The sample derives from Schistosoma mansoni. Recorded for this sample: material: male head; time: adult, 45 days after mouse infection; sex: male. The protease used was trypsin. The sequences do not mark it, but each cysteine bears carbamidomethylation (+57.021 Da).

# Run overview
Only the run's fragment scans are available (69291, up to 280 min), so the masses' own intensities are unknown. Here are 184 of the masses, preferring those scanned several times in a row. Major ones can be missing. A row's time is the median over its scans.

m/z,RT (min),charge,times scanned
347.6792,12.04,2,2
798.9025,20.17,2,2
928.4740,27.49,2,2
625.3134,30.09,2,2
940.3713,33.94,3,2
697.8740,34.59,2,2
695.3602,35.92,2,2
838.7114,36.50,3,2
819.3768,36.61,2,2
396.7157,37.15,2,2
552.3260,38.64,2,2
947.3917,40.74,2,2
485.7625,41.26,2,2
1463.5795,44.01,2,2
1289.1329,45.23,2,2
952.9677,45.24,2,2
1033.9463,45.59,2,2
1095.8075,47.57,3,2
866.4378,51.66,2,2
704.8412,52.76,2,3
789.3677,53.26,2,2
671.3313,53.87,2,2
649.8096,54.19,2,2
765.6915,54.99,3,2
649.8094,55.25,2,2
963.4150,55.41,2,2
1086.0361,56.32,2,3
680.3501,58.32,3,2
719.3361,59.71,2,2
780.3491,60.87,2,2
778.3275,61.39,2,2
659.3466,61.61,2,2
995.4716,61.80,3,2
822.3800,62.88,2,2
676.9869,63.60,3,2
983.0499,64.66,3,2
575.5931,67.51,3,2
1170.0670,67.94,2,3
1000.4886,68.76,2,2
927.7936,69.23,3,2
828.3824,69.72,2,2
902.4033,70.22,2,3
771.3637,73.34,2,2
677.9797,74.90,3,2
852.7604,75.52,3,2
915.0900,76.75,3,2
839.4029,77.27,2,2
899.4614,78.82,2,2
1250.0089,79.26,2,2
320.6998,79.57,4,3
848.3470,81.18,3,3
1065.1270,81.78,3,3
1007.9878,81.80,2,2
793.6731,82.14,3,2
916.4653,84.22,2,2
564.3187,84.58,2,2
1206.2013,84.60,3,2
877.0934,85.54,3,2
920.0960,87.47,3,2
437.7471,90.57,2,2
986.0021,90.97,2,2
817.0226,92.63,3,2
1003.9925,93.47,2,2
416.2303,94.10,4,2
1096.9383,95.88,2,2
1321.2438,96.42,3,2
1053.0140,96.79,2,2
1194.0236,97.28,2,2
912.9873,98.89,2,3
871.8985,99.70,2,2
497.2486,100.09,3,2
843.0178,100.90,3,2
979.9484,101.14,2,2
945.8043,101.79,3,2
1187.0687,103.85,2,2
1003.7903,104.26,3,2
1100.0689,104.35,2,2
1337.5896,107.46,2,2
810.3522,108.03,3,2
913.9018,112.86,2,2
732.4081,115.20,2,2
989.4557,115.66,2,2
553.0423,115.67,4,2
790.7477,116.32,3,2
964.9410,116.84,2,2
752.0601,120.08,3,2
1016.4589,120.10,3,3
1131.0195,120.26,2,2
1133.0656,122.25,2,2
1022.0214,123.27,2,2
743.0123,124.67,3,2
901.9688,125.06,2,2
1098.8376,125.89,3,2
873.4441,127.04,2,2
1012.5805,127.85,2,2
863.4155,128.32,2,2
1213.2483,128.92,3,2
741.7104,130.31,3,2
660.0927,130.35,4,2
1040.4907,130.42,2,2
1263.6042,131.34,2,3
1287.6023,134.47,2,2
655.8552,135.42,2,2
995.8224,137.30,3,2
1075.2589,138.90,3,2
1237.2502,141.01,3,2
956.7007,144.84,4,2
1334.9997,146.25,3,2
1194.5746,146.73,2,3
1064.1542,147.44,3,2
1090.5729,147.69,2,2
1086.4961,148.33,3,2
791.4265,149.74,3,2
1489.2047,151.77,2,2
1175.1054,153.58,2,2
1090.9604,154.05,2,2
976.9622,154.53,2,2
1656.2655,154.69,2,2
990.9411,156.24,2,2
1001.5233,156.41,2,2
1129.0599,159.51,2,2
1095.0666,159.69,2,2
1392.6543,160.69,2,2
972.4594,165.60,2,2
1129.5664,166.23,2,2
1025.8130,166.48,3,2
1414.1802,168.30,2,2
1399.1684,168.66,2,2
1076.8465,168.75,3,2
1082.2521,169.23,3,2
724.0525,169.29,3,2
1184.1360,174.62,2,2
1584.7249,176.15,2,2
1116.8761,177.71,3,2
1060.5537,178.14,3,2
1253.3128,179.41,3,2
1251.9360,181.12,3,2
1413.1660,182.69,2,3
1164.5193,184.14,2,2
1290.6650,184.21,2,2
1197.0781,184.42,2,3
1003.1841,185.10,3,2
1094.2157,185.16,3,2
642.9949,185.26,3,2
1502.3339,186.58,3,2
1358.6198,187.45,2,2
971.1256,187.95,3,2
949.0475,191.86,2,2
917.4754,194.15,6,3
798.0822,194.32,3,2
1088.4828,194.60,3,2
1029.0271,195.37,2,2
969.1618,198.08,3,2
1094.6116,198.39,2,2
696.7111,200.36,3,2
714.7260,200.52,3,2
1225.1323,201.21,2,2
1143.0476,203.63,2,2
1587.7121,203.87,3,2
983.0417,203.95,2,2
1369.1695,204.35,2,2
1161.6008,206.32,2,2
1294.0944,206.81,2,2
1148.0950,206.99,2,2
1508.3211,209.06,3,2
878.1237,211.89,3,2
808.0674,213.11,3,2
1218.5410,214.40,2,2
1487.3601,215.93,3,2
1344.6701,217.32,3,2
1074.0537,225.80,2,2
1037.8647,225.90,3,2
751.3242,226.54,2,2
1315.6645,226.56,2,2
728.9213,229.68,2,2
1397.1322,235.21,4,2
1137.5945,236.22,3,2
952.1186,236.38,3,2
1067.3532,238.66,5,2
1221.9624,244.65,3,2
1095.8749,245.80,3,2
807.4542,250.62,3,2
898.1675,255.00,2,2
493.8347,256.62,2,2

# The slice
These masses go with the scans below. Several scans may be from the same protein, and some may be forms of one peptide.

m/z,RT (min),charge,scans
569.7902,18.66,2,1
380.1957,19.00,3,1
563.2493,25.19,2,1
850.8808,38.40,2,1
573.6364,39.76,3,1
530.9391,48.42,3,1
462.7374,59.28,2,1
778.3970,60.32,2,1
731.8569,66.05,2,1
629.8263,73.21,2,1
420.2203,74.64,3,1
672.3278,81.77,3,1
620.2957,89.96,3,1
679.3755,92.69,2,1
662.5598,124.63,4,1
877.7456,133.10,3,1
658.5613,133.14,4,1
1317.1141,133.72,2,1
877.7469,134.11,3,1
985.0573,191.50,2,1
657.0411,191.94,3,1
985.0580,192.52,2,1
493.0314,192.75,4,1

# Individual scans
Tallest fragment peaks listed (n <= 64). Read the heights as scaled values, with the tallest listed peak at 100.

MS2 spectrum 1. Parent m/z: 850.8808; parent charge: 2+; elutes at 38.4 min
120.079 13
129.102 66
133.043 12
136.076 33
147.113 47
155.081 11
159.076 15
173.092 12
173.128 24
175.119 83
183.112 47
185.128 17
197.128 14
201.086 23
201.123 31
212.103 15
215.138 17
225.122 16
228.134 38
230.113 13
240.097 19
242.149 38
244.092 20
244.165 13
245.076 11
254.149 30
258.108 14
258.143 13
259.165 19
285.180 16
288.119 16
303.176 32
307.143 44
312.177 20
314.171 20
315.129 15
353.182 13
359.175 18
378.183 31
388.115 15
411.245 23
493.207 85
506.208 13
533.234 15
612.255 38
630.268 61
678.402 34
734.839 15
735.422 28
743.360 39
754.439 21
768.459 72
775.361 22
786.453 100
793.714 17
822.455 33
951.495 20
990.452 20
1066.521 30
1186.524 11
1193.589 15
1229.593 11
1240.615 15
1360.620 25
Labelled peaks: {"147.113": "y1 +K", "307.143": "y2 +C", "378.183": "y3 +A", "493.207": "y4 +N(+0.98)", "743.360": "y6 +LH", "1186.524": "y10", "201.123": "b2 +IS", "630.268": "b6", "129.102": "y1-H2O", "183.112": "b2-H2O", "254.149": "b3-H2O", "612.255": "b6-H2O", "173.128": "a2", "244.165": "a3", "288.119": "int SAE", "315.129": "int AEN", "133.043": "immonium C(cam)"}
Matches: {"ISAENDAEQLHN(+0.98)ACK": "confident, 99%"}
Source protein: Annexin B2 (C3VEV0)

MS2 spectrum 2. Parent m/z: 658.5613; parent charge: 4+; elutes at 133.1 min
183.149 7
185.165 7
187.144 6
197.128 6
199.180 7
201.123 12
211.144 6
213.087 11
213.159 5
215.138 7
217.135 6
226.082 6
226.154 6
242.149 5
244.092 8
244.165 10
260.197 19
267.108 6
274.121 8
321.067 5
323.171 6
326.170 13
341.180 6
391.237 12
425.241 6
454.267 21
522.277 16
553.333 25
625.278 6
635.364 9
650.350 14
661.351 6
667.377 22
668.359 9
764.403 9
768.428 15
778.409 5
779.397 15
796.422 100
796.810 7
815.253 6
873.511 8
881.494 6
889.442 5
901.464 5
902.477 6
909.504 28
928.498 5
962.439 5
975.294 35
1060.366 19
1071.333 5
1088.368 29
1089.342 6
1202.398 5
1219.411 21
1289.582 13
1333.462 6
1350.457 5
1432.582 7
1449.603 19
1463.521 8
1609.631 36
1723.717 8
Labelled peaks: {"260.197": "y2 +LK", "391.237": "y3 +M", "522.277": "y4 +M", "635.364": "y5 +I", "764.403": "y6 +E", "901.464": "y7 +H", "1289.582": "y10 +CNN", "1449.603": "y11 +C", "1609.631": "y12 +C", "226.154": "b2 +KP", "341.180": "b3 +D", "454.267": "b4 +I", "553.333": "b5 +V", "667.377": "b6 +N", "796.422": "b7 +E", "909.504": "b8 +I", "1432.582": "y11-NH3", "796.810": "y12-NH3++", "323.171": "b3-H2O", "650.350": "b6-NH3", "778.409": "b7-H2O", "779.397": "b7-NH3", "768.428": "a7", "185.165": "int IV-CO", "213.087": "int PD", "213.159": "int IV", "226.082": "int NE-H2O", "244.092": "int NE", "267.108": "int HE", "274.121": "int IC", "321.067": "int CC", "326.170": "int PDI", "425.241": "int PDIV"}
Matches: {"KPDIVNEIICCCNNHEIMMLK": "confident, 99%"}
Source protein: Annexin B2 (C3VEV0)

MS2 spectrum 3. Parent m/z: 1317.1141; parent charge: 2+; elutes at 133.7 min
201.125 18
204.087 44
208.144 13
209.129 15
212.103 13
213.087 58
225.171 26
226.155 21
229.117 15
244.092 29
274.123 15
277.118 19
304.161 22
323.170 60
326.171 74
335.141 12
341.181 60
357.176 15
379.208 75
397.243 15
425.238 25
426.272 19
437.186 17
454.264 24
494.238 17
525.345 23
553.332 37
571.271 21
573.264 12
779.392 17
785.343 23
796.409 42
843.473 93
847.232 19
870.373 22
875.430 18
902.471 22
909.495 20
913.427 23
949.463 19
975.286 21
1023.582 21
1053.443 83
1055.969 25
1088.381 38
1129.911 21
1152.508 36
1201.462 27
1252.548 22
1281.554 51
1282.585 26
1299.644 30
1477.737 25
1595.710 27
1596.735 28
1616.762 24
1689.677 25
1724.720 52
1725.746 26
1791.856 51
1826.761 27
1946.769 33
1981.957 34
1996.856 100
Labelled peaks: {"1252.548": "y20++", "226.155": "b2 +KP", "341.181": "b3 +D", "454.264": "b4 +I", "553.332": "b5 +V", "796.409": "b7 +NE", "909.495": "b8 +I", "1055.969": "b17++", "208.144": "b2-H2O", "209.129": "b2-NH3", "323.170": "b3-H2O", "779.392": "b7-NH3", "426.272": "a4"}
Matches: {"KPDIVNEIICCCN(+0.98)NHEIMMLK at M+1": "unlikely, 30%", "KPDIVNEIICCCNN(+0.98)HEIMMLK at M+1": "unlikely, 25%", "KPDIVNEIICCCNNHEIMMLK at M+2": "unlikely, 15%"}
Either deamidation, or the instrument picked a heavier isotope.
Source protein: Annexin B2 (C3VEV0), if the peptide is right

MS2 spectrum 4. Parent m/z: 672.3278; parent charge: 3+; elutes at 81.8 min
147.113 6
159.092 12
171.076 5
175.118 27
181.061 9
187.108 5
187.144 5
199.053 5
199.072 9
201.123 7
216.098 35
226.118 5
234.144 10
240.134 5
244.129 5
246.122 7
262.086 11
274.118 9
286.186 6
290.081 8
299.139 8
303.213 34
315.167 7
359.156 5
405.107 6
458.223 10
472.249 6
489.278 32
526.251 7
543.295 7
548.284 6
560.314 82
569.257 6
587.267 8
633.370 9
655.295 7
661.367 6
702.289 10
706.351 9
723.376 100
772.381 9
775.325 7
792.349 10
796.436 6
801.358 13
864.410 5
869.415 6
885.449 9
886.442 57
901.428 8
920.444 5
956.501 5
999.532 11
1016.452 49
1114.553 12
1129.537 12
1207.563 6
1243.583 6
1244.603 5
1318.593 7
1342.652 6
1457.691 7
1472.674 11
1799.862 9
Labelled peaks: {"175.118": "y1 +R", "303.213": "y2 +K", "489.278": "y4 +GE", "560.314": "y5 +A", "723.376": "y6 +Y", "886.442": "y7 +Y", "999.532": "y8 +L", "1114.553": "y9 +D", "1243.583": "y10 +E", "1342.652": "y11 +V", "1457.691": "y12 +D", "1799.862": "y15 +VDK", "216.098": "b2 +SQ", "315.167": "b3 +V", "772.381": "b7", "901.428": "b8 +E", "1016.452": "b9 +D", "1129.537": "b10 +L", "286.186": "y2-NH3", "472.249": "y4-NH3", "706.351": "y6-NH3", "869.415": "y7-NH3", "199.072": "b2-NH3", "244.129": "int DK", "359.156": "int DKD", "458.223": "int VDKD"}
Matches: {"SQVDKDVEDLYYAGEKR": "confident, 99%"}
Source protein: Annexin B2 (C3VEV0)

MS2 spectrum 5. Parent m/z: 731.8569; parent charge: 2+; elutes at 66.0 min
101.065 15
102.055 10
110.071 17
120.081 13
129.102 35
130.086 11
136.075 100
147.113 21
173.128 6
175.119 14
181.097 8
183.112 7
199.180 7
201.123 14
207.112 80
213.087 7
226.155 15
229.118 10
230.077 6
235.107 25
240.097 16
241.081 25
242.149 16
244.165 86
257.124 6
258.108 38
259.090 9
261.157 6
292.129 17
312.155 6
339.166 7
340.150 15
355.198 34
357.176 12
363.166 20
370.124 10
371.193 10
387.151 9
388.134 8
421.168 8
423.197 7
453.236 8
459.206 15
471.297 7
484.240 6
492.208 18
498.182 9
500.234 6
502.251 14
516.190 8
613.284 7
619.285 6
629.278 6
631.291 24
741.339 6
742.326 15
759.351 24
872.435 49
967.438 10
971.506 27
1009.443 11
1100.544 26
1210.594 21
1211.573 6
Labelled peaks: {"147.113": "y1 +K", "244.165": "y2 +P", "502.251": "y4 +EE", "631.291": "y5 +E", "759.351": "y6 +Q", "872.435": "y7 +L", "971.506": "y8 +V", "1100.544": "y9 +E", "235.107": "b2 +AY", "363.166": "b3 +Q", "492.208": "b4 +E", "129.102": "y1-H2O", "130.086": "y1-NH3", "226.155": "y2-H2O", "355.198": "y3-H2O", "484.240": "y4-H2O", "613.284": "y5-H2O", "741.339": "y6-H2O", "742.326": "y6-NH3", "1210.594": "y10-H2O", "1211.573": "y10-NH3", "207.112": "a2", "201.123": "int EV-CO", "229.118": "int EV", "240.097": "int QE-H2O", "241.081": "int EE-H2O", "242.149": "int LQ", "258.108": "int QE", "259.090": "int EE", "292.129": "int YQ", "339.166": "int QEV-H2O", "357.176": "int QEV", "370.124": "int EEE-H2O", "371.193": "int LQE", "387.151": "int QEE", "388.134": "int EEE", "421.168": "int YQE", "500.234": "int LQEE", "516.190": "int QEEE", "102.055": "immonium E", "136.075": "immonium Y"}
Matches: {"AYQEVLQEEEPK": "confident, 99%"}
Source protein: Annexin B2 (C3VEV0)

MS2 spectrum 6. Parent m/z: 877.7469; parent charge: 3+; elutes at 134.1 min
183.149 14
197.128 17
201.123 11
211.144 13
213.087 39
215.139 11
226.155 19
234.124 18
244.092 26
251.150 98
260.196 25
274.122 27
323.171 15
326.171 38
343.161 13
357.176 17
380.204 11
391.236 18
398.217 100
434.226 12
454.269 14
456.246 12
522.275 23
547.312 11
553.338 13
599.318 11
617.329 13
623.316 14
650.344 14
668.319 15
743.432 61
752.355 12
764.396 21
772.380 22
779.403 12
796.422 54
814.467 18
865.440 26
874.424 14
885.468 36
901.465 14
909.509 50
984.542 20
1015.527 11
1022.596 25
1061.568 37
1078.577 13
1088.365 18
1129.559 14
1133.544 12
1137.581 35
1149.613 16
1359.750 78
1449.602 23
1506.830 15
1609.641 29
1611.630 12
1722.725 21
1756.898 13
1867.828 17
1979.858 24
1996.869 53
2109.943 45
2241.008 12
The same neutral mass as scan 2, at another charge. Recurring here: scan 2's b8, y2, y3, y4, y6, y7, y11 and y12.
Labelled peaks: {"260.196": "y2 +LK", "391.236": "y3 +M", "522.275": "y4 +M", "764.396": "y6 +EI", "901.465": "y7 +H", "1129.559": "y9 +NN", "1449.602": "y11 +CC", "1609.641": "y12 +C", "1722.725": "y13 +I", "226.155": "b2 +KP", "454.269": "b4 +DI", "553.338": "b5 +V", "796.422": "b7 +NE", "909.509": "b8 +I", "1022.596": "b9 +I", "1867.828": "b15", "1996.869": "b16 +E", "2109.943": "b17 +I", "2241.008": "b18 +M", "323.171": "b3-H2O", "650.344": "b6-NH3", "779.403": "b7-NH3", "1979.858": "b16-NH3", "326.171": "int PDI", "343.161": "int VNE", "357.176": "int NEI", "456.246": "int IVNE"}
Matches: {"KPDIVNEIICCCNNHEIMMLK": "confident, 99%"}
Source protein: Annexin B2 (C3VEV0)

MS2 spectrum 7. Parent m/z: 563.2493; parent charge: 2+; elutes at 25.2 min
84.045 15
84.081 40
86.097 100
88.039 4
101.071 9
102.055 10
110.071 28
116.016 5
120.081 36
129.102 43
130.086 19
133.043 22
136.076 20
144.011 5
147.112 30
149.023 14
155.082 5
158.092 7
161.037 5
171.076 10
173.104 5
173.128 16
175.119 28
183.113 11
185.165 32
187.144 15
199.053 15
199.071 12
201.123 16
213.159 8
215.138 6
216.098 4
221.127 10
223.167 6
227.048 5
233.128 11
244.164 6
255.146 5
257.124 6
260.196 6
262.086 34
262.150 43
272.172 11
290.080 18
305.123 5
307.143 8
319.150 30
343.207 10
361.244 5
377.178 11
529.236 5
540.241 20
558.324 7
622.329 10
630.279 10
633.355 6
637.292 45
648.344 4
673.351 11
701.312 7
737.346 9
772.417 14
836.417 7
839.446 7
Labelled peaks: {"147.112": "y1 +K", "260.196": "y2 +L", "361.244": "y3 +T", "737.346": "y6 +DM(+15.99)N", "836.417": "y7 +V", "290.080": "b2 +CE", "129.102": "y1-H2O", "130.086": "y1-NH3", "558.324": "y5-CH4SO", "673.351": "y6-CH4SO", "772.417": "y7-CH4SO", "133.043": "a1", "262.086": "a2", "84.045": "immonium E-H2O", "84.081": "immonium K-NH3", "86.097": "immonium L/I", "88.039": "immonium D", "102.055": "immonium E"}
Matches: {"CEVDM(+15.99)NTLK": "confident, 99%"}
Source protein: a variant or close relative of Annexin B2 (C3VEV0)

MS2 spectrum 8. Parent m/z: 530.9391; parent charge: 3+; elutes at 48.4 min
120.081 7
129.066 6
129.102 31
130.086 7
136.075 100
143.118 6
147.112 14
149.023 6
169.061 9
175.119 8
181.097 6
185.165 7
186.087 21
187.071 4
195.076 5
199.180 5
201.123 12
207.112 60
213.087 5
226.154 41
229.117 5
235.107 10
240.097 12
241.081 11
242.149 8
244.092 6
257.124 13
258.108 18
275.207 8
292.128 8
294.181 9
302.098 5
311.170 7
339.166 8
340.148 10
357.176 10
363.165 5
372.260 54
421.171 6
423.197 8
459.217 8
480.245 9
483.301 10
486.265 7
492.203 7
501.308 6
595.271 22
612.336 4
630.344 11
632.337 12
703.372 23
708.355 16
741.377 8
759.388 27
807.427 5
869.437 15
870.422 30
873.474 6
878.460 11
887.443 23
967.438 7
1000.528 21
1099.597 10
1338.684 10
Against scan 5, the neutral mass is about 128.10 Da heavier. Recurring here: that scan's b2, b3, b4 and y1. Shifted by that mass: that scan's y2 to 372.260 (y3 here), y4 to 630.344 (y5 here), y5 to 759.388 (y6 here), y6 to 887.443 (y7 here), y7 to 1000.528 (y8 here).
Labelled peaks: {"147.112": "y1 +K", "275.207": "y2 +K", "372.260": "y3 +P", "501.308": "y4 +E", "630.344": "y5 +E", "759.388": "y6 +E", "887.443": "y7 +Q", "1000.528": "y8 +L", "1099.597": "y9 +V", "235.107": "b2 +AY", "363.165": "b3 +Q", "492.203": "b4 +E", "129.102": "y1-H2O", "130.086": "y1-NH3", "242.149": "y4-H2O++", "612.336": "y5-H2O", "741.377": "y6-H2O", "869.437": "y7-H2O", "870.422": "y7-NH3", "1338.684": "y11-H2O", "207.112": "a2", "201.123": "int EV-CO", "226.154": "int PK", "229.117": "int EV", "240.097": "int QE-H2O", "258.108": "int QE", "292.128": "int YQ", "339.166": "int QEV-H2O", "357.176": "int QEV", "421.171": "int YQE", "136.075": "immonium Y"}
Matches: {"AYQEVLQEEEPKK": "confident, 99%"}
Source protein: Annexin B2 (C3VEV0)

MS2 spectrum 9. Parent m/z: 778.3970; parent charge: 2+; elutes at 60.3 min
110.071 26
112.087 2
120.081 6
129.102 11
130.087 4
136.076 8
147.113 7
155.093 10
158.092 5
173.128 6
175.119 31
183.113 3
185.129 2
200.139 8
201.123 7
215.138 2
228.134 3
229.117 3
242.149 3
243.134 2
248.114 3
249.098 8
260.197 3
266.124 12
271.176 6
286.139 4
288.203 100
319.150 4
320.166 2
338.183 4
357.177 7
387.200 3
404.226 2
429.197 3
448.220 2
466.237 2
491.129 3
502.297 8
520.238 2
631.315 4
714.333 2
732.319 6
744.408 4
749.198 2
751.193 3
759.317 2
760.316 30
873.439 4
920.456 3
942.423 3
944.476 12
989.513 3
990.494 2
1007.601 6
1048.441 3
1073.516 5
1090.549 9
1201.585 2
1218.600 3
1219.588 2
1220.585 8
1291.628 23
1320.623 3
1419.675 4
Labelled peaks: {"175.119": "y1 +R", "387.200": "y3 +PD", "989.513": "y9", "1090.549": "y10 +T", "1218.600": "y11 +Q", "201.123": "b2 +IS", "338.183": "b3 +H", "466.237": "b4 +Q", "158.092": "y1-NH3", "1073.516": "y10-NH3", "1201.585": "y11-NH3", "183.113": "b2-H2O", "320.166": "b3-H2O", "173.128": "a2", "110.071": "immonium H", "112.087": "immonium R-NH3", "120.081": "immonium F"}
Matches: {"ISHQTGPSITFPDR": "probable, 90%"}
Source protein: Annexin B2 (C3VEV0)

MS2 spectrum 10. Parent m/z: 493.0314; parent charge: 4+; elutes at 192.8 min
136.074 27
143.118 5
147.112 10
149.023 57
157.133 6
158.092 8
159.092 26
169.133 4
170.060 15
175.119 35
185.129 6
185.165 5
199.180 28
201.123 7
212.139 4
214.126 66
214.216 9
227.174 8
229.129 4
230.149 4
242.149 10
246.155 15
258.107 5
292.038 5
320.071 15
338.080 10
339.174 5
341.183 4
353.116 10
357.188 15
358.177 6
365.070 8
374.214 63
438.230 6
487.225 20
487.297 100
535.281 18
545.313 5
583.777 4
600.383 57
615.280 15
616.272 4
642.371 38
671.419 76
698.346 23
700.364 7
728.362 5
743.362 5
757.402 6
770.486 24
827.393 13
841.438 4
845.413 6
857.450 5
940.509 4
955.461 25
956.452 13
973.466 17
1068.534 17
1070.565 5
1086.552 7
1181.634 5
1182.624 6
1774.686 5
Labelled peaks: {"175.119": "y1 +R", "246.155": "y2 +A", "374.214": "y3 +Q", "487.297": "y4 +L", "600.383": "y5 +L", "671.419": "y6 +A", "770.486": "y7 +V", "845.413": "b7", "973.466": "b8 +Q", "1086.552": "b9 +L", "158.092": "y1-NH3", "229.129": "y2-NH3", "357.188": "y3-NH3", "341.183": "b3-H2O", "438.230": "b4-H2O", "535.281": "b5-H2O", "698.346": "b6-H2O", "827.393": "b7-H2O", "955.461": "b8-H2O", "1068.534": "b9-H2O", "1181.634": "b10-H2O", "157.133": "int AL-CO", "185.129": "int AL", "199.180": "int LL-CO", "212.139": "int TK-H2O", "227.174": "int LL", "230.149": "int TK", "242.149": "int QL", "258.107": "int EQ", "358.177": "int PPY", "615.280": "int PPYEQ", "728.362": "int PPYEQL", "136.074": "immonium Y"}
Matches: {"ETKPPYEQLLVALLQAR": "confident, 99%"}
Source protein: Annexin B2 (C3VEV0)

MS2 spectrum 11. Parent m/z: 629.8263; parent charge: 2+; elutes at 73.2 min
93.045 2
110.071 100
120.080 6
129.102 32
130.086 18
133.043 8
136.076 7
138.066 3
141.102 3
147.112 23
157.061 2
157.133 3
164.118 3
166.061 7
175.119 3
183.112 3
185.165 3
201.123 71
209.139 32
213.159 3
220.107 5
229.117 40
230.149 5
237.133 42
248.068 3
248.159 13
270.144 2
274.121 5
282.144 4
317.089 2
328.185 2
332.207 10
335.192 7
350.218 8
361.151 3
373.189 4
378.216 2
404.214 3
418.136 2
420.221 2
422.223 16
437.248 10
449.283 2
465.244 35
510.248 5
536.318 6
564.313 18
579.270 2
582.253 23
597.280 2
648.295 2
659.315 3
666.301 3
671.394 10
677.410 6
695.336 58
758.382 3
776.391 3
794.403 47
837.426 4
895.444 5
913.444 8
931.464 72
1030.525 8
Labelled peaks: {"147.112": "y1 +K", "248.159": "y2 +T", "335.192": "y3 +S", "422.223": "y4 +S", "582.253": "y5 +C", "695.336": "y6 +L", "794.403": "y7 +V", "931.464": "y8 +H", "1030.525": "y9 +V", "229.117": "b2 +DL", "328.185": "b3 +V", "465.244": "b4 +H", "564.313": "b5 +V", "837.426": "b7 +LC", "129.102": "y1-H2O", "130.086": "y1-NH3", "230.149": "y2-H2O", "404.214": "y4-H2O", "776.391": "y7-H2O", "913.444": "y8-H2O", "201.123": "a2", "437.248": "a4", "536.318": "a5", "185.165": "int LV-CO", "209.139": "int VH-CO", "213.159": "int LV", "237.133": "int VH", "248.068": "int CS", "274.121": "int LC", "350.218": "int LVH", "361.151": "int LCS", "373.189": "int VLC", "449.283": "int LVHV", "510.248": "int HVLC", "110.071": "immonium H", "133.043": "immonium C(cam)"}
Matches: {"DLVHVLCSSTK": "confident, 99%"}
Source protein: Annexin B2 (C3VEV0)

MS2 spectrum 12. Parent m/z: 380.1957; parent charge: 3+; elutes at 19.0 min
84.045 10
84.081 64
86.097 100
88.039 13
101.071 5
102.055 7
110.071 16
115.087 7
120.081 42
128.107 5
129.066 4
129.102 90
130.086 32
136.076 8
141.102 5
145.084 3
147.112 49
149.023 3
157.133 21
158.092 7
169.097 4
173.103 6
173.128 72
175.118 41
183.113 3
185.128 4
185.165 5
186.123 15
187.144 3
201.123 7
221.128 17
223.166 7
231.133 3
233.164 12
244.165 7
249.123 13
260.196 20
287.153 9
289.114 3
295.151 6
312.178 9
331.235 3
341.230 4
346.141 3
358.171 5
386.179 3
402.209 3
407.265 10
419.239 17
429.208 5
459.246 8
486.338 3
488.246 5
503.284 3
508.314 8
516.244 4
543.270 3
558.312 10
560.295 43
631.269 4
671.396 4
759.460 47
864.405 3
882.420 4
Labelled peaks: {"147.112": "y1 +K", "260.196": "y2 +I", "407.265": "y3 +F", "508.314": "y4 +T", "312.178": "y5++ +D", "882.420": "y8 +GDS", "129.066": "b2 +AG", "429.208": "b5 +KGD", "516.244": "b6 +S", "631.269": "b7 +D", "129.102": "y1-H2O", "130.086": "y1-NH3", "864.405": "y8-H2O", "120.081": "b3-H2O++", "101.071": "a2", "488.246": "a6", "358.171": "int GKGD", "84.081": "immonium K-NH3", "86.097": "immonium L/I", "88.039": "immonium D"}
Matches: {"AGKGDSDTFIK": "confident, 99%"}
Source protein: Annexin B2 (C3VEV0)

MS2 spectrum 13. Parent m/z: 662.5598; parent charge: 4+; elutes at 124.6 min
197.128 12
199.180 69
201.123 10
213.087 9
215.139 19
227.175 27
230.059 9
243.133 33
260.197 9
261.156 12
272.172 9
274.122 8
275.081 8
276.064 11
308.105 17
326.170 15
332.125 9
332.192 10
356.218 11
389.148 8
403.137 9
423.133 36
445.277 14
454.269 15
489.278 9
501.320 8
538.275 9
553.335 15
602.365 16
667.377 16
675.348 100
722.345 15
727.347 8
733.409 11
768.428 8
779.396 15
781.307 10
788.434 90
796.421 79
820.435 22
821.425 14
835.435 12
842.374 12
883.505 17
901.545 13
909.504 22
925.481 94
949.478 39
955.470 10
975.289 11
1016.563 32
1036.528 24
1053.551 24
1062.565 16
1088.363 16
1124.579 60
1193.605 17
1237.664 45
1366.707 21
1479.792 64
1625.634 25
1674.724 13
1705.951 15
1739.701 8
Compared with scan 6, the neutral mass is about 15.99 Da heavier. Recurring here: that scan's b4, b5, b7, b8 and y2. Shifted by that mass: that scan's y4 to 538.275, y12 to 1625.634.
Labelled peaks: {"260.197": "y2 +LK", "538.275": "y4 +M(+15.99)M", "1625.634": "y12", "454.269": "b4", "553.335": "b5 +V", "667.377": "b6 +N", "796.421": "b7 +E", "909.504": "b8 +I", "1674.724": "y13-CH4SO", "779.396": "b7-NH3", "768.428": "a7"}
Matches: {"KPDIVNEIICCCNNHEIM(+15.99)MLK": "possible, 50%", "KPDIVNEIICCCNNHEIMM(+15.99)LK": "unlikely, 35%"}
The peaks do not settle the modification site.
Source protein: Annexin B2 (C3VEV0)

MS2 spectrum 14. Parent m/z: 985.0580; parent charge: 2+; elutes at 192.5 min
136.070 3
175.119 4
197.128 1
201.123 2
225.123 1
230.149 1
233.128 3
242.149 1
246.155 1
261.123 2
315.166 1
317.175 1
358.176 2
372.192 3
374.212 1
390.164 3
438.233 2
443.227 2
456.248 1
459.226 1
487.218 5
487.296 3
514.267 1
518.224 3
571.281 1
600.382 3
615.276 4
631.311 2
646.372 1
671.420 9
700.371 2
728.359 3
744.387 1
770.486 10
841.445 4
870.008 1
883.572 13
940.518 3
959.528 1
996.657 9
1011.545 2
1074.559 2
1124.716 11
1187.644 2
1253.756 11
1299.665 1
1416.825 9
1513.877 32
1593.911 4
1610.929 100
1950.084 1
Same neutral mass as scan 10, at another charge and at about the same time. The peaks in common include that scan's y1, y2, y3, y4, y5, y6 and y7.
Labelled peaks: {"175.119": "y1 +R", "246.155": "y2 +A", "374.212": "y3 +Q", "487.296": "y4 +L", "600.382": "y5 +L", "671.420": "y6 +A", "770.486": "y7 +V", "883.572": "y8 +L", "996.657": "y9 +L", "1124.716": "y10 +Q", "1253.756": "y11 +E", "1416.825": "y12 +Y", "1513.877": "y13 +P", "1610.929": "y14 +P", "870.008": "y15++ +K", "456.248": "b4", "1593.911": "y14-NH3", "438.233": "b4-H2O", "230.149": "int TK", "233.128": "int PY-CO", "242.149": "int QL", "261.123": "int PY", "358.176": "int PPY", "390.164": "int PYE", "487.218": "int PPYE", "518.224": "int PYEQ", "615.276": "int PPYEQ", "631.311": "int PYEQL", "728.359": "int PPYEQL", "744.387": "int PYEQLL"}
Matches: {"ETKPPYEQLLVALLQAR": "confident, 99%"}
Source protein: Annexin B2 (C3VEV0)

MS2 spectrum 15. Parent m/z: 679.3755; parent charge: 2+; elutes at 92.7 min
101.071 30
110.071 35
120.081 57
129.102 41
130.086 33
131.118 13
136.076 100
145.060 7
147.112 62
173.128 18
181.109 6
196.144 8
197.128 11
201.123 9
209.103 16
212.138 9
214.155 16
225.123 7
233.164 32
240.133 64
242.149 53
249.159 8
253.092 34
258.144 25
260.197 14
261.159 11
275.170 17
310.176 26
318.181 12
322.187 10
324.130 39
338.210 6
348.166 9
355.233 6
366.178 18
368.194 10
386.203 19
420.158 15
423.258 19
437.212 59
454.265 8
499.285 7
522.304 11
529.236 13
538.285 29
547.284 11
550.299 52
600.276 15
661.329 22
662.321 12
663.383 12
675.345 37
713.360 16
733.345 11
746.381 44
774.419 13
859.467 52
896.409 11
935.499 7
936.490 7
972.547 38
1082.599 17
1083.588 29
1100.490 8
Labelled peaks: {"147.112": "y1 +K", "310.176": "y2 +Y", "423.258": "y3 +L", "538.285": "y4 +D", "675.345": "y5 +H", "746.381": "y6 +A", "859.467": "y7 +L", "972.547": "y8 +I", "145.060": "b2 +GS", "258.144": "b3 +I", "386.203": "b4 +Q", "499.285": "b5 +I", "935.499": "b9", "129.102": "y1-H2O", "130.086": "y1-NH3", "1082.599": "y9-H2O", "1083.588": "y9-NH3", "240.133": "b3-H2O", "368.194": "b4-H2O", "173.128": "int SI-CO", "181.109": "int AH-CO", "201.123": "int SI", "209.103": "int AH", "214.155": "int IQ-CO", "242.149": "int IQ", "253.092": "int HD", "322.187": "int LAH", "324.130": "int AHD", "355.233": "int IQI", "366.178": "int HDL", "437.212": "int LAHD", "529.236": "int HDLY", "101.071": "immonium Q", "110.071": "immonium H", "136.076": "immonium Y"}
Matches: {"GSIQILAHDLYK": "confident, 99%"}
Source protein: Annexin B2 (C3VEV0)

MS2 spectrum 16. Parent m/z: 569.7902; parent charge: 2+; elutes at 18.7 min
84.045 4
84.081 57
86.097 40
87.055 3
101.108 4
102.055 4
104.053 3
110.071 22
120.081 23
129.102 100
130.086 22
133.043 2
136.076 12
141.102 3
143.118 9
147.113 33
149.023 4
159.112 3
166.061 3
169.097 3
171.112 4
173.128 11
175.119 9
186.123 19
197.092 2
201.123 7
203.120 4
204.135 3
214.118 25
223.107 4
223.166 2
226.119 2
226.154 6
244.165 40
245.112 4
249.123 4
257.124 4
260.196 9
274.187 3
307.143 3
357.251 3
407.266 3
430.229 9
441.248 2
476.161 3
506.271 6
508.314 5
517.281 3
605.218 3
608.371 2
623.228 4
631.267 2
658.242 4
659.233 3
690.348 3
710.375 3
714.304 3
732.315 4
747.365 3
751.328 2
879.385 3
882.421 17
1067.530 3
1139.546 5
Same neutral mass as scan 12, at another charge and at about the same time. Recurring here: scan 12's b7, y1, y2, y3, y4 and y8.
Labelled peaks: {"147.113": "y1 +K", "260.196": "y2 +I", "407.266": "y3 +F", "508.314": "y4 +T", "710.375": "y6 +SD", "882.421": "y8 +GD", "1067.530": "y10 +GK", "631.267": "b7", "732.315": "b8 +T", "879.385": "b9 +F", "129.102": "y1-H2O", "130.086": "y1-NH3", "714.304": "b8-H2O", "84.081": "immonium K-NH3", "86.097": "immonium L/I", "101.108": "immonium K", "120.081": "immonium F"}
Matches: {"AGKGDSDTFIK": "confident, 99%"}
Source protein: Annexin B2 (C3VEV0)

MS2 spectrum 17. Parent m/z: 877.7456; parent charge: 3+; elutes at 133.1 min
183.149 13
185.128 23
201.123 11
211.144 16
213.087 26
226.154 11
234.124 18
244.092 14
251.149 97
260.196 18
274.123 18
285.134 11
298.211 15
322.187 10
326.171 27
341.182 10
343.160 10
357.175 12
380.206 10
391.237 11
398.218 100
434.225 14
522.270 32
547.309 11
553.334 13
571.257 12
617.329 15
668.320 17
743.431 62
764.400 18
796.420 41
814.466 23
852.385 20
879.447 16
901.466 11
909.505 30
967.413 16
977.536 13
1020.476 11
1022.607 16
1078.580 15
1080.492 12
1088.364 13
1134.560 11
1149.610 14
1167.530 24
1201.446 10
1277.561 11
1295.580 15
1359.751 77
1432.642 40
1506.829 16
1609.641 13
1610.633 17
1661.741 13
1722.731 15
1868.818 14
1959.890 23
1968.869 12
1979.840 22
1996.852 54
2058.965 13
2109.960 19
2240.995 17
Same neutral mass as scan 2, in a different charge state and at about the same time. Recurring here: scan 2's b7, b8, y2, y3, y4, y6, y7 and y12.
Labelled peaks: {"260.196": "y2 +LK", "391.237": "y3 +M", "522.270": "y4 +M", "764.400": "y6 +EI", "901.466": "y7 +H", "1609.641": "y12", "1722.731": "y13 +I", "226.154": "b2 +KP", "341.182": "b3 +D", "553.334": "b5 +IV", "796.420": "b7 +NE", "909.505": "b8 +I", "1022.607": "b9 +I", "1996.852": "b16", "2109.960": "b17 +I", "2240.995": "b18 +M", "1080.492": "y17-H2O++", "1979.840": "b16-NH3", "1968.869": "a16", "326.171": "int PDI", "343.160": "int VNE", "357.175": "int NEI", "1610.633": "y12 isotope"}
Matches: {"KPDIVNEIICCCNNHEIMMLK": "confident, 99%"}
Source protein: Annexin B2 (C3VEV0)

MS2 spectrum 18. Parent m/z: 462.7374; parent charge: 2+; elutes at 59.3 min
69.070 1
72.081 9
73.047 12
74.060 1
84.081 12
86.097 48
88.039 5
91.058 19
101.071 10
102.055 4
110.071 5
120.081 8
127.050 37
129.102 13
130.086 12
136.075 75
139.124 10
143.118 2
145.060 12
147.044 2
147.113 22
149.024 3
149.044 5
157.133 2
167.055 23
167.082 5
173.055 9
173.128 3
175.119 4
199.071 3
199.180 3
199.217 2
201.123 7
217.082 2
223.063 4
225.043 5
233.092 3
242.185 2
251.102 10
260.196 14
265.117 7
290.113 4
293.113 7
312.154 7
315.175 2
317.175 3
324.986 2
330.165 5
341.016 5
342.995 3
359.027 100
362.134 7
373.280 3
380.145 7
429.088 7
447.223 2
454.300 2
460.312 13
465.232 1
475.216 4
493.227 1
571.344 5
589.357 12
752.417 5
Labelled peaks: {"147.113": "y1 +K", "260.196": "y2 +I", "373.280": "y3 +L", "460.312": "y4 +S", "589.357": "y5 +E", "752.417": "y6 +Y", "173.055": "b2 +GD", "129.102": "y1-H2O", "130.086": "y1-NH3", "242.185": "y2-H2O", "571.344": "y5-H2O", "145.060": "a2", "312.154": "int ESL-H2O", "330.165": "int ESL", "362.134": "int YES-H2O", "380.145": "int YES", "493.227": "int YESL", "84.081": "immonium K-NH3", "86.097": "immonium L/I", "88.039": "immonium D", "102.055": "immonium E", "136.075": "immonium Y"}
Matches: {"GDYESLIK": "confident, 99%"}
Source protein: Annexin B2 (C3VEV0)

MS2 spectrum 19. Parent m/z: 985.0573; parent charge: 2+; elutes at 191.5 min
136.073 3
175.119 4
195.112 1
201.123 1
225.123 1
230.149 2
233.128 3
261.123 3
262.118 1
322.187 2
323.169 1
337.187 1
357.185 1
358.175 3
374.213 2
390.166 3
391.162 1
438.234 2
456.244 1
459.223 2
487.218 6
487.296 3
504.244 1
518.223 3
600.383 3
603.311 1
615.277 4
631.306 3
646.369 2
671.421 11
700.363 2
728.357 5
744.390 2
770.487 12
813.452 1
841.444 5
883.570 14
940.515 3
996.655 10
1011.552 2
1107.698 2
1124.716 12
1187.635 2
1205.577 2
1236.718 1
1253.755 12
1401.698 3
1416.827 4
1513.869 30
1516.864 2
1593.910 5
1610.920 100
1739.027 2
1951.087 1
The same precursor as scan 14. Recurring here: scan 14's y7, y8, y9, y10, y11, y12, y13 and y14.
Labelled peaks: {"175.119": "y1 +R", "374.213": "y3 +QA", "487.296": "y4 +L", "600.383": "y5 +L", "671.421": "y6 +A", "770.487": "y7 +V", "883.570": "y8 +L", "996.655": "y9 +L", "1124.716": "y10 +Q", "1253.755": "y11 +E", "1416.827": "y12 +Y", "1513.869": "y13 +P", "1610.920": "y14 +P", "1739.027": "y15 +K", "456.244": "b4", "357.185": "y3-NH3", "1107.698": "y10-NH3", "1236.718": "y11-NH3", "1593.910": "y14-NH3", "438.234": "b4-H2O", "195.112": "int PP", "230.149": "int TK", "233.128": "int PY-CO", "261.123": "int PY", "358.175": "int PPY", "390.166": "int PYE", "487.218": "int PPYE", "518.223": "int PYEQ", "615.277": "int PPYEQ", "631.306": "int PYEQL", "728.357": "int PPYEQL", "744.390": "int PYEQLL", "136.073": "immonium Y"}
Matches: {"ETKPPYEQLLVALLQAR": "confident, 99%"}
Source protein: Annexin B2 (C3VEV0)

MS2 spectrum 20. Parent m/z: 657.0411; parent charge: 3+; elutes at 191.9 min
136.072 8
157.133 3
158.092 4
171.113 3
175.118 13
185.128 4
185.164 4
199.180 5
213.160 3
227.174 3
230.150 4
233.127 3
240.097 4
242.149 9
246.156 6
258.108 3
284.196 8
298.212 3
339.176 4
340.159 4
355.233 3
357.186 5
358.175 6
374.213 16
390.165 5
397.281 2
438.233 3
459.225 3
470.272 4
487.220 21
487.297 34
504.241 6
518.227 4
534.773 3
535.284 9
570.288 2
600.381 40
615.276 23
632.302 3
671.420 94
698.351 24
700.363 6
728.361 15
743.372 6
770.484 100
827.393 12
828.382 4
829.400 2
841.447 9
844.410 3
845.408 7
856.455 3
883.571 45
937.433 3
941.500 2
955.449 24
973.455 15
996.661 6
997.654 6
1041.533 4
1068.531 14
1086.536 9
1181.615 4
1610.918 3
The same neutral mass as scan 14, at another charge. The peaks in common include that scan's y3, y4, y5, y6, y7, y8, y9 and y14.
Labelled peaks: {"175.118": "y1 +R", "246.156": "y2 +A", "374.213": "y3 +Q", "487.297": "y4 +L", "600.381": "y5 +L", "671.420": "y6 +A", "770.484": "y7 +V", "883.571": "y8 +L", "996.661": "y9 +L", "1610.918": "y14", "845.408": "b7", "973.455": "b8 +Q", "1086.536": "b9 +L", "158.092": "y1-NH3", "357.186": "y3-NH3", "470.272": "y4-NH3", "438.233": "b4-H2O", "535.284": "b5-H2O", "698.351": "b6-H2O", "827.393": "b7-H2O", "828.382": "b7-NH3", "955.449": "b8-H2O", "1068.531": "b9-H2O", "534.773": "b9-H2O++", "1181.615": "b10-H2O", "157.133": "int AL-CO", "171.113": "int VA", "185.128": "int AL", "185.164": "int LV-CO", "199.180": "int LL-CO", "213.160": "int LV", "227.174": "int LL", "230.150": "int TK", "240.097": "int EQ-H2O", "242.149": "int QL", "258.108": "int EQ", "284.196": "int LVA", "298.212": "int ALL", "355.233": "int QLL", "358.175": "int PPY", "390.165": "int PYE", "397.281": "int LLVA", "487.220": "int PPYE", "518.227": "int PYEQ", "615.276": "int PPYEQ", "728.361": "int PPYEQL"}
Matches: {"ETKPPYEQLLVALLQAR": "confident, 99%"}
Source protein: Annexin B2 (C3VEV0)

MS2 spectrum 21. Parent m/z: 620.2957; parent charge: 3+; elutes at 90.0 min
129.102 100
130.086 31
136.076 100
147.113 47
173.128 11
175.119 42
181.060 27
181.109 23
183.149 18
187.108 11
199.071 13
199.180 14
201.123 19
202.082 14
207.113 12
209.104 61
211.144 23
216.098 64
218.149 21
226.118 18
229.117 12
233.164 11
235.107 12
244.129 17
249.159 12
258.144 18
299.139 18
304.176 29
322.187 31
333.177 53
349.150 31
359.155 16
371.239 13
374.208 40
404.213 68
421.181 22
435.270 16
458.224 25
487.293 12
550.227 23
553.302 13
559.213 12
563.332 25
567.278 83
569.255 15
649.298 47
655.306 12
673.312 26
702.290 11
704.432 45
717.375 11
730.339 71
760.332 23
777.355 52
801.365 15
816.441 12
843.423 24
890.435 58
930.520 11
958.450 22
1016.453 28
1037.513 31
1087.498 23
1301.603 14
Compared with scan 4, this peptide measures about 156.10 Da lighter. The peaks in common include scan 4's b2 and b9. Shifted by that mass: that scan's y2 to 147.113 (y1 here), y4 to 333.177 (y3 here), y5 to 404.213 (y4 here), y6 to 567.278 (y5 here), y7 to 730.339 (y6 here).
Labelled peaks: {"147.113": "y1 +K", "333.177": "y3 +GE", "404.213": "y4 +A", "567.278": "y5 +Y", "730.339": "y6 +Y", "843.423": "y7 +L", "958.450": "y8 +D", "1087.498": "y9 +E", "216.098": "b2 +SQ", "673.312": "b6", "1016.453": "b9 +VED", "129.102": "y1-H2O", "130.086": "y1-NH3", "258.144": "y2-H2O", "199.071": "b2-NH3", "655.306": "b6-H2O", "359.155": "int DKD", "458.224": "int VDKD", "136.076": "immonium Y"}
Matches: {"SQVDKDVEDLYYAGEK": "confident, 99%"}
Source protein: Annexin B2 (C3VEV0)

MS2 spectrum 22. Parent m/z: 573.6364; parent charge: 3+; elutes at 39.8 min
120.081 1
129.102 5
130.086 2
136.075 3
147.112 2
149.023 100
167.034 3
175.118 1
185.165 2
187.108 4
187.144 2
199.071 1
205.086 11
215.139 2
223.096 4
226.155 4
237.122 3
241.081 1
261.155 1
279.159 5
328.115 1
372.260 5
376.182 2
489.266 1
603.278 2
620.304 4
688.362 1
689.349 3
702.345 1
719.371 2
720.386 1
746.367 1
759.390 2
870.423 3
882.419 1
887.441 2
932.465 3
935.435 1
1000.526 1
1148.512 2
Against scan 8, this peptide measures about 128.09 Da heavier. Recurring here: scan 8's y1, y3, y6, y7 and y8. Shifted by that mass: that scan's b4 to 620.304 (b5 here).
Labelled peaks: {"147.112": "y1 +K", "372.260": "y3 +PK", "759.390": "y6 +EEE", "887.441": "y7 +Q", "1000.526": "y8 +L", "620.304": "b5", "719.371": "b6 +V", "129.102": "y1-H2O", "130.086": "y1-NH3", "870.423": "y7-NH3", "603.278": "b5-NH3", "702.345": "b6-NH3", "136.075": "immonium Y"}
Matches: {"KAYQEVLQEEEPKK": "probable, 90%"}
Source protein: Annexin B2 (C3VEV0)

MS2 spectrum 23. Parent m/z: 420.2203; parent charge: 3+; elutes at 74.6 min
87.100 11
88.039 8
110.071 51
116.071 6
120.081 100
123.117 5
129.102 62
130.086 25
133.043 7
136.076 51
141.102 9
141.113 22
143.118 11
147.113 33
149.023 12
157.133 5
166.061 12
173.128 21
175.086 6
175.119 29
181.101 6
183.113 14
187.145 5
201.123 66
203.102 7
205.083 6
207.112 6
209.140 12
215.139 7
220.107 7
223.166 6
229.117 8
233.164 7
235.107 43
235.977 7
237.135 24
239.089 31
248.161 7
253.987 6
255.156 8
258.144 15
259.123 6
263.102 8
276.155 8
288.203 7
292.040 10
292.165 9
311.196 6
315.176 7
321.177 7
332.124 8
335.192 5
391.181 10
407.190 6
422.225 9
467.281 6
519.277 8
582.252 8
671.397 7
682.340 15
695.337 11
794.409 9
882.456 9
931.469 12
The same neutral mass as scan 11, in a different charge state. The peaks in common include scan 11's y1, y2, y3, y4, y5, y6, y7 and y8.
Labelled peaks: {"147.113": "y1 +K", "248.161": "y2 +T", "335.192": "y3 +S", "422.225": "y4 +S", "582.252": "y5 +C", "695.337": "y6 +L", "794.409": "y7 +V", "931.469": "y8 +H", "229.117": "b2 +DL", "129.102": "y1-H2O", "130.086": "y1-NH3", "116.071": "y2-NH3++", "203.102": "y4-NH3++", "88.039": "a1", "201.123": "a2", "110.071": "immonium H", "133.043": "immonium C(cam)"}
Matches: {"DLVHVLCSSTK": "confident, 99%"}
Source protein: Annexin B2 (C3VEV0)

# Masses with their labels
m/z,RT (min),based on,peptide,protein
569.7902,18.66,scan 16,AGKGDSDTFIK,Annexin B2 (C3VEV0)
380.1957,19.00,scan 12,AGKGDSDTFIK,Annexin B2 (C3VEV0)
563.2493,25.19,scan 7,CEVDM(+15.99)NTLK,a variant or close relative of Annexin B2 (C3VEV0)
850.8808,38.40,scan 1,ISAENDAEQLHN(+0.98)ACK,Annexin B2 (C3VEV0)
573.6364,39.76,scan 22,KAYQEVLQEEEPKK,Annexin B2 (C3VEV0)
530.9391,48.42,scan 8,AYQEVLQEEEPKK,Annexin B2 (C3VEV0)
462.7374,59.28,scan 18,GDYESLIK,Annexin B2 (C3VEV0)
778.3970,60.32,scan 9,ISHQTGPSITFPDR,Annexin B2 (C3VEV0)
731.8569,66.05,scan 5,AYQEVLQEEEPK,Annexin B2 (C3VEV0)
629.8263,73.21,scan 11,DLVHVLCSSTK,Annexin B2 (C3VEV0)
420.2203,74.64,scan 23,DLVHVLCSSTK,Annexin B2 (C3VEV0)
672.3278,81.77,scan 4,SQVDKDVEDLYYAGEKR,Annexin B2 (C3VEV0)
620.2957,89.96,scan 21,SQVDKDVEDLYYAGEK,Annexin B2 (C3VEV0)
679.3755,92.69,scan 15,GSIQILAHDLYK,Annexin B2 (C3VEV0)
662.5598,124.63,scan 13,KPDIVNEIICCCNNHEIM(+15.99)MLK (site uncertain),Annexin B2 (C3VEV0)
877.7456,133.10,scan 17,KPDIVNEIICCCNNHEIMMLK,Annexin B2 (C3VEV0)
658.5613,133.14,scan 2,KPDIVNEIICCCNNHEIMMLK,Annexin B2 (C3VEV0)
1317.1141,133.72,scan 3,KPDIVNEIICCCN(+0.98)NHEIMMLK at M+1 (only a guess),"Annexin B2 (C3VEV0), if the peptide is right"
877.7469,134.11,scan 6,KPDIVNEIICCCNNHEIMMLK,Annexin B2 (C3VEV0)
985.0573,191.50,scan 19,ETKPPYEQLLVALLQAR,Annexin B2 (C3VEV0)
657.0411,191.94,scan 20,ETKPPYEQLLVALLQAR,Annexin B2 (C3VEV0)
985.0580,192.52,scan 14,ETKPPYEQLLVALLQAR,Annexin B2 (C3VEV0)
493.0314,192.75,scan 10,ETKPPYEQLLVALLQAR,Annexin B2 (C3VEV0)

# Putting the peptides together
- Scans 1, 2, 4, 5, 6, 7, 8, 9, 10, 11, 12, 13, 14, 15, 16, 17, 18, 19, 20, 21, 22 and 23: 14 peptides of Annexin B2 (C3VEV0) or of its close relatives. Scan 3 may belong here too.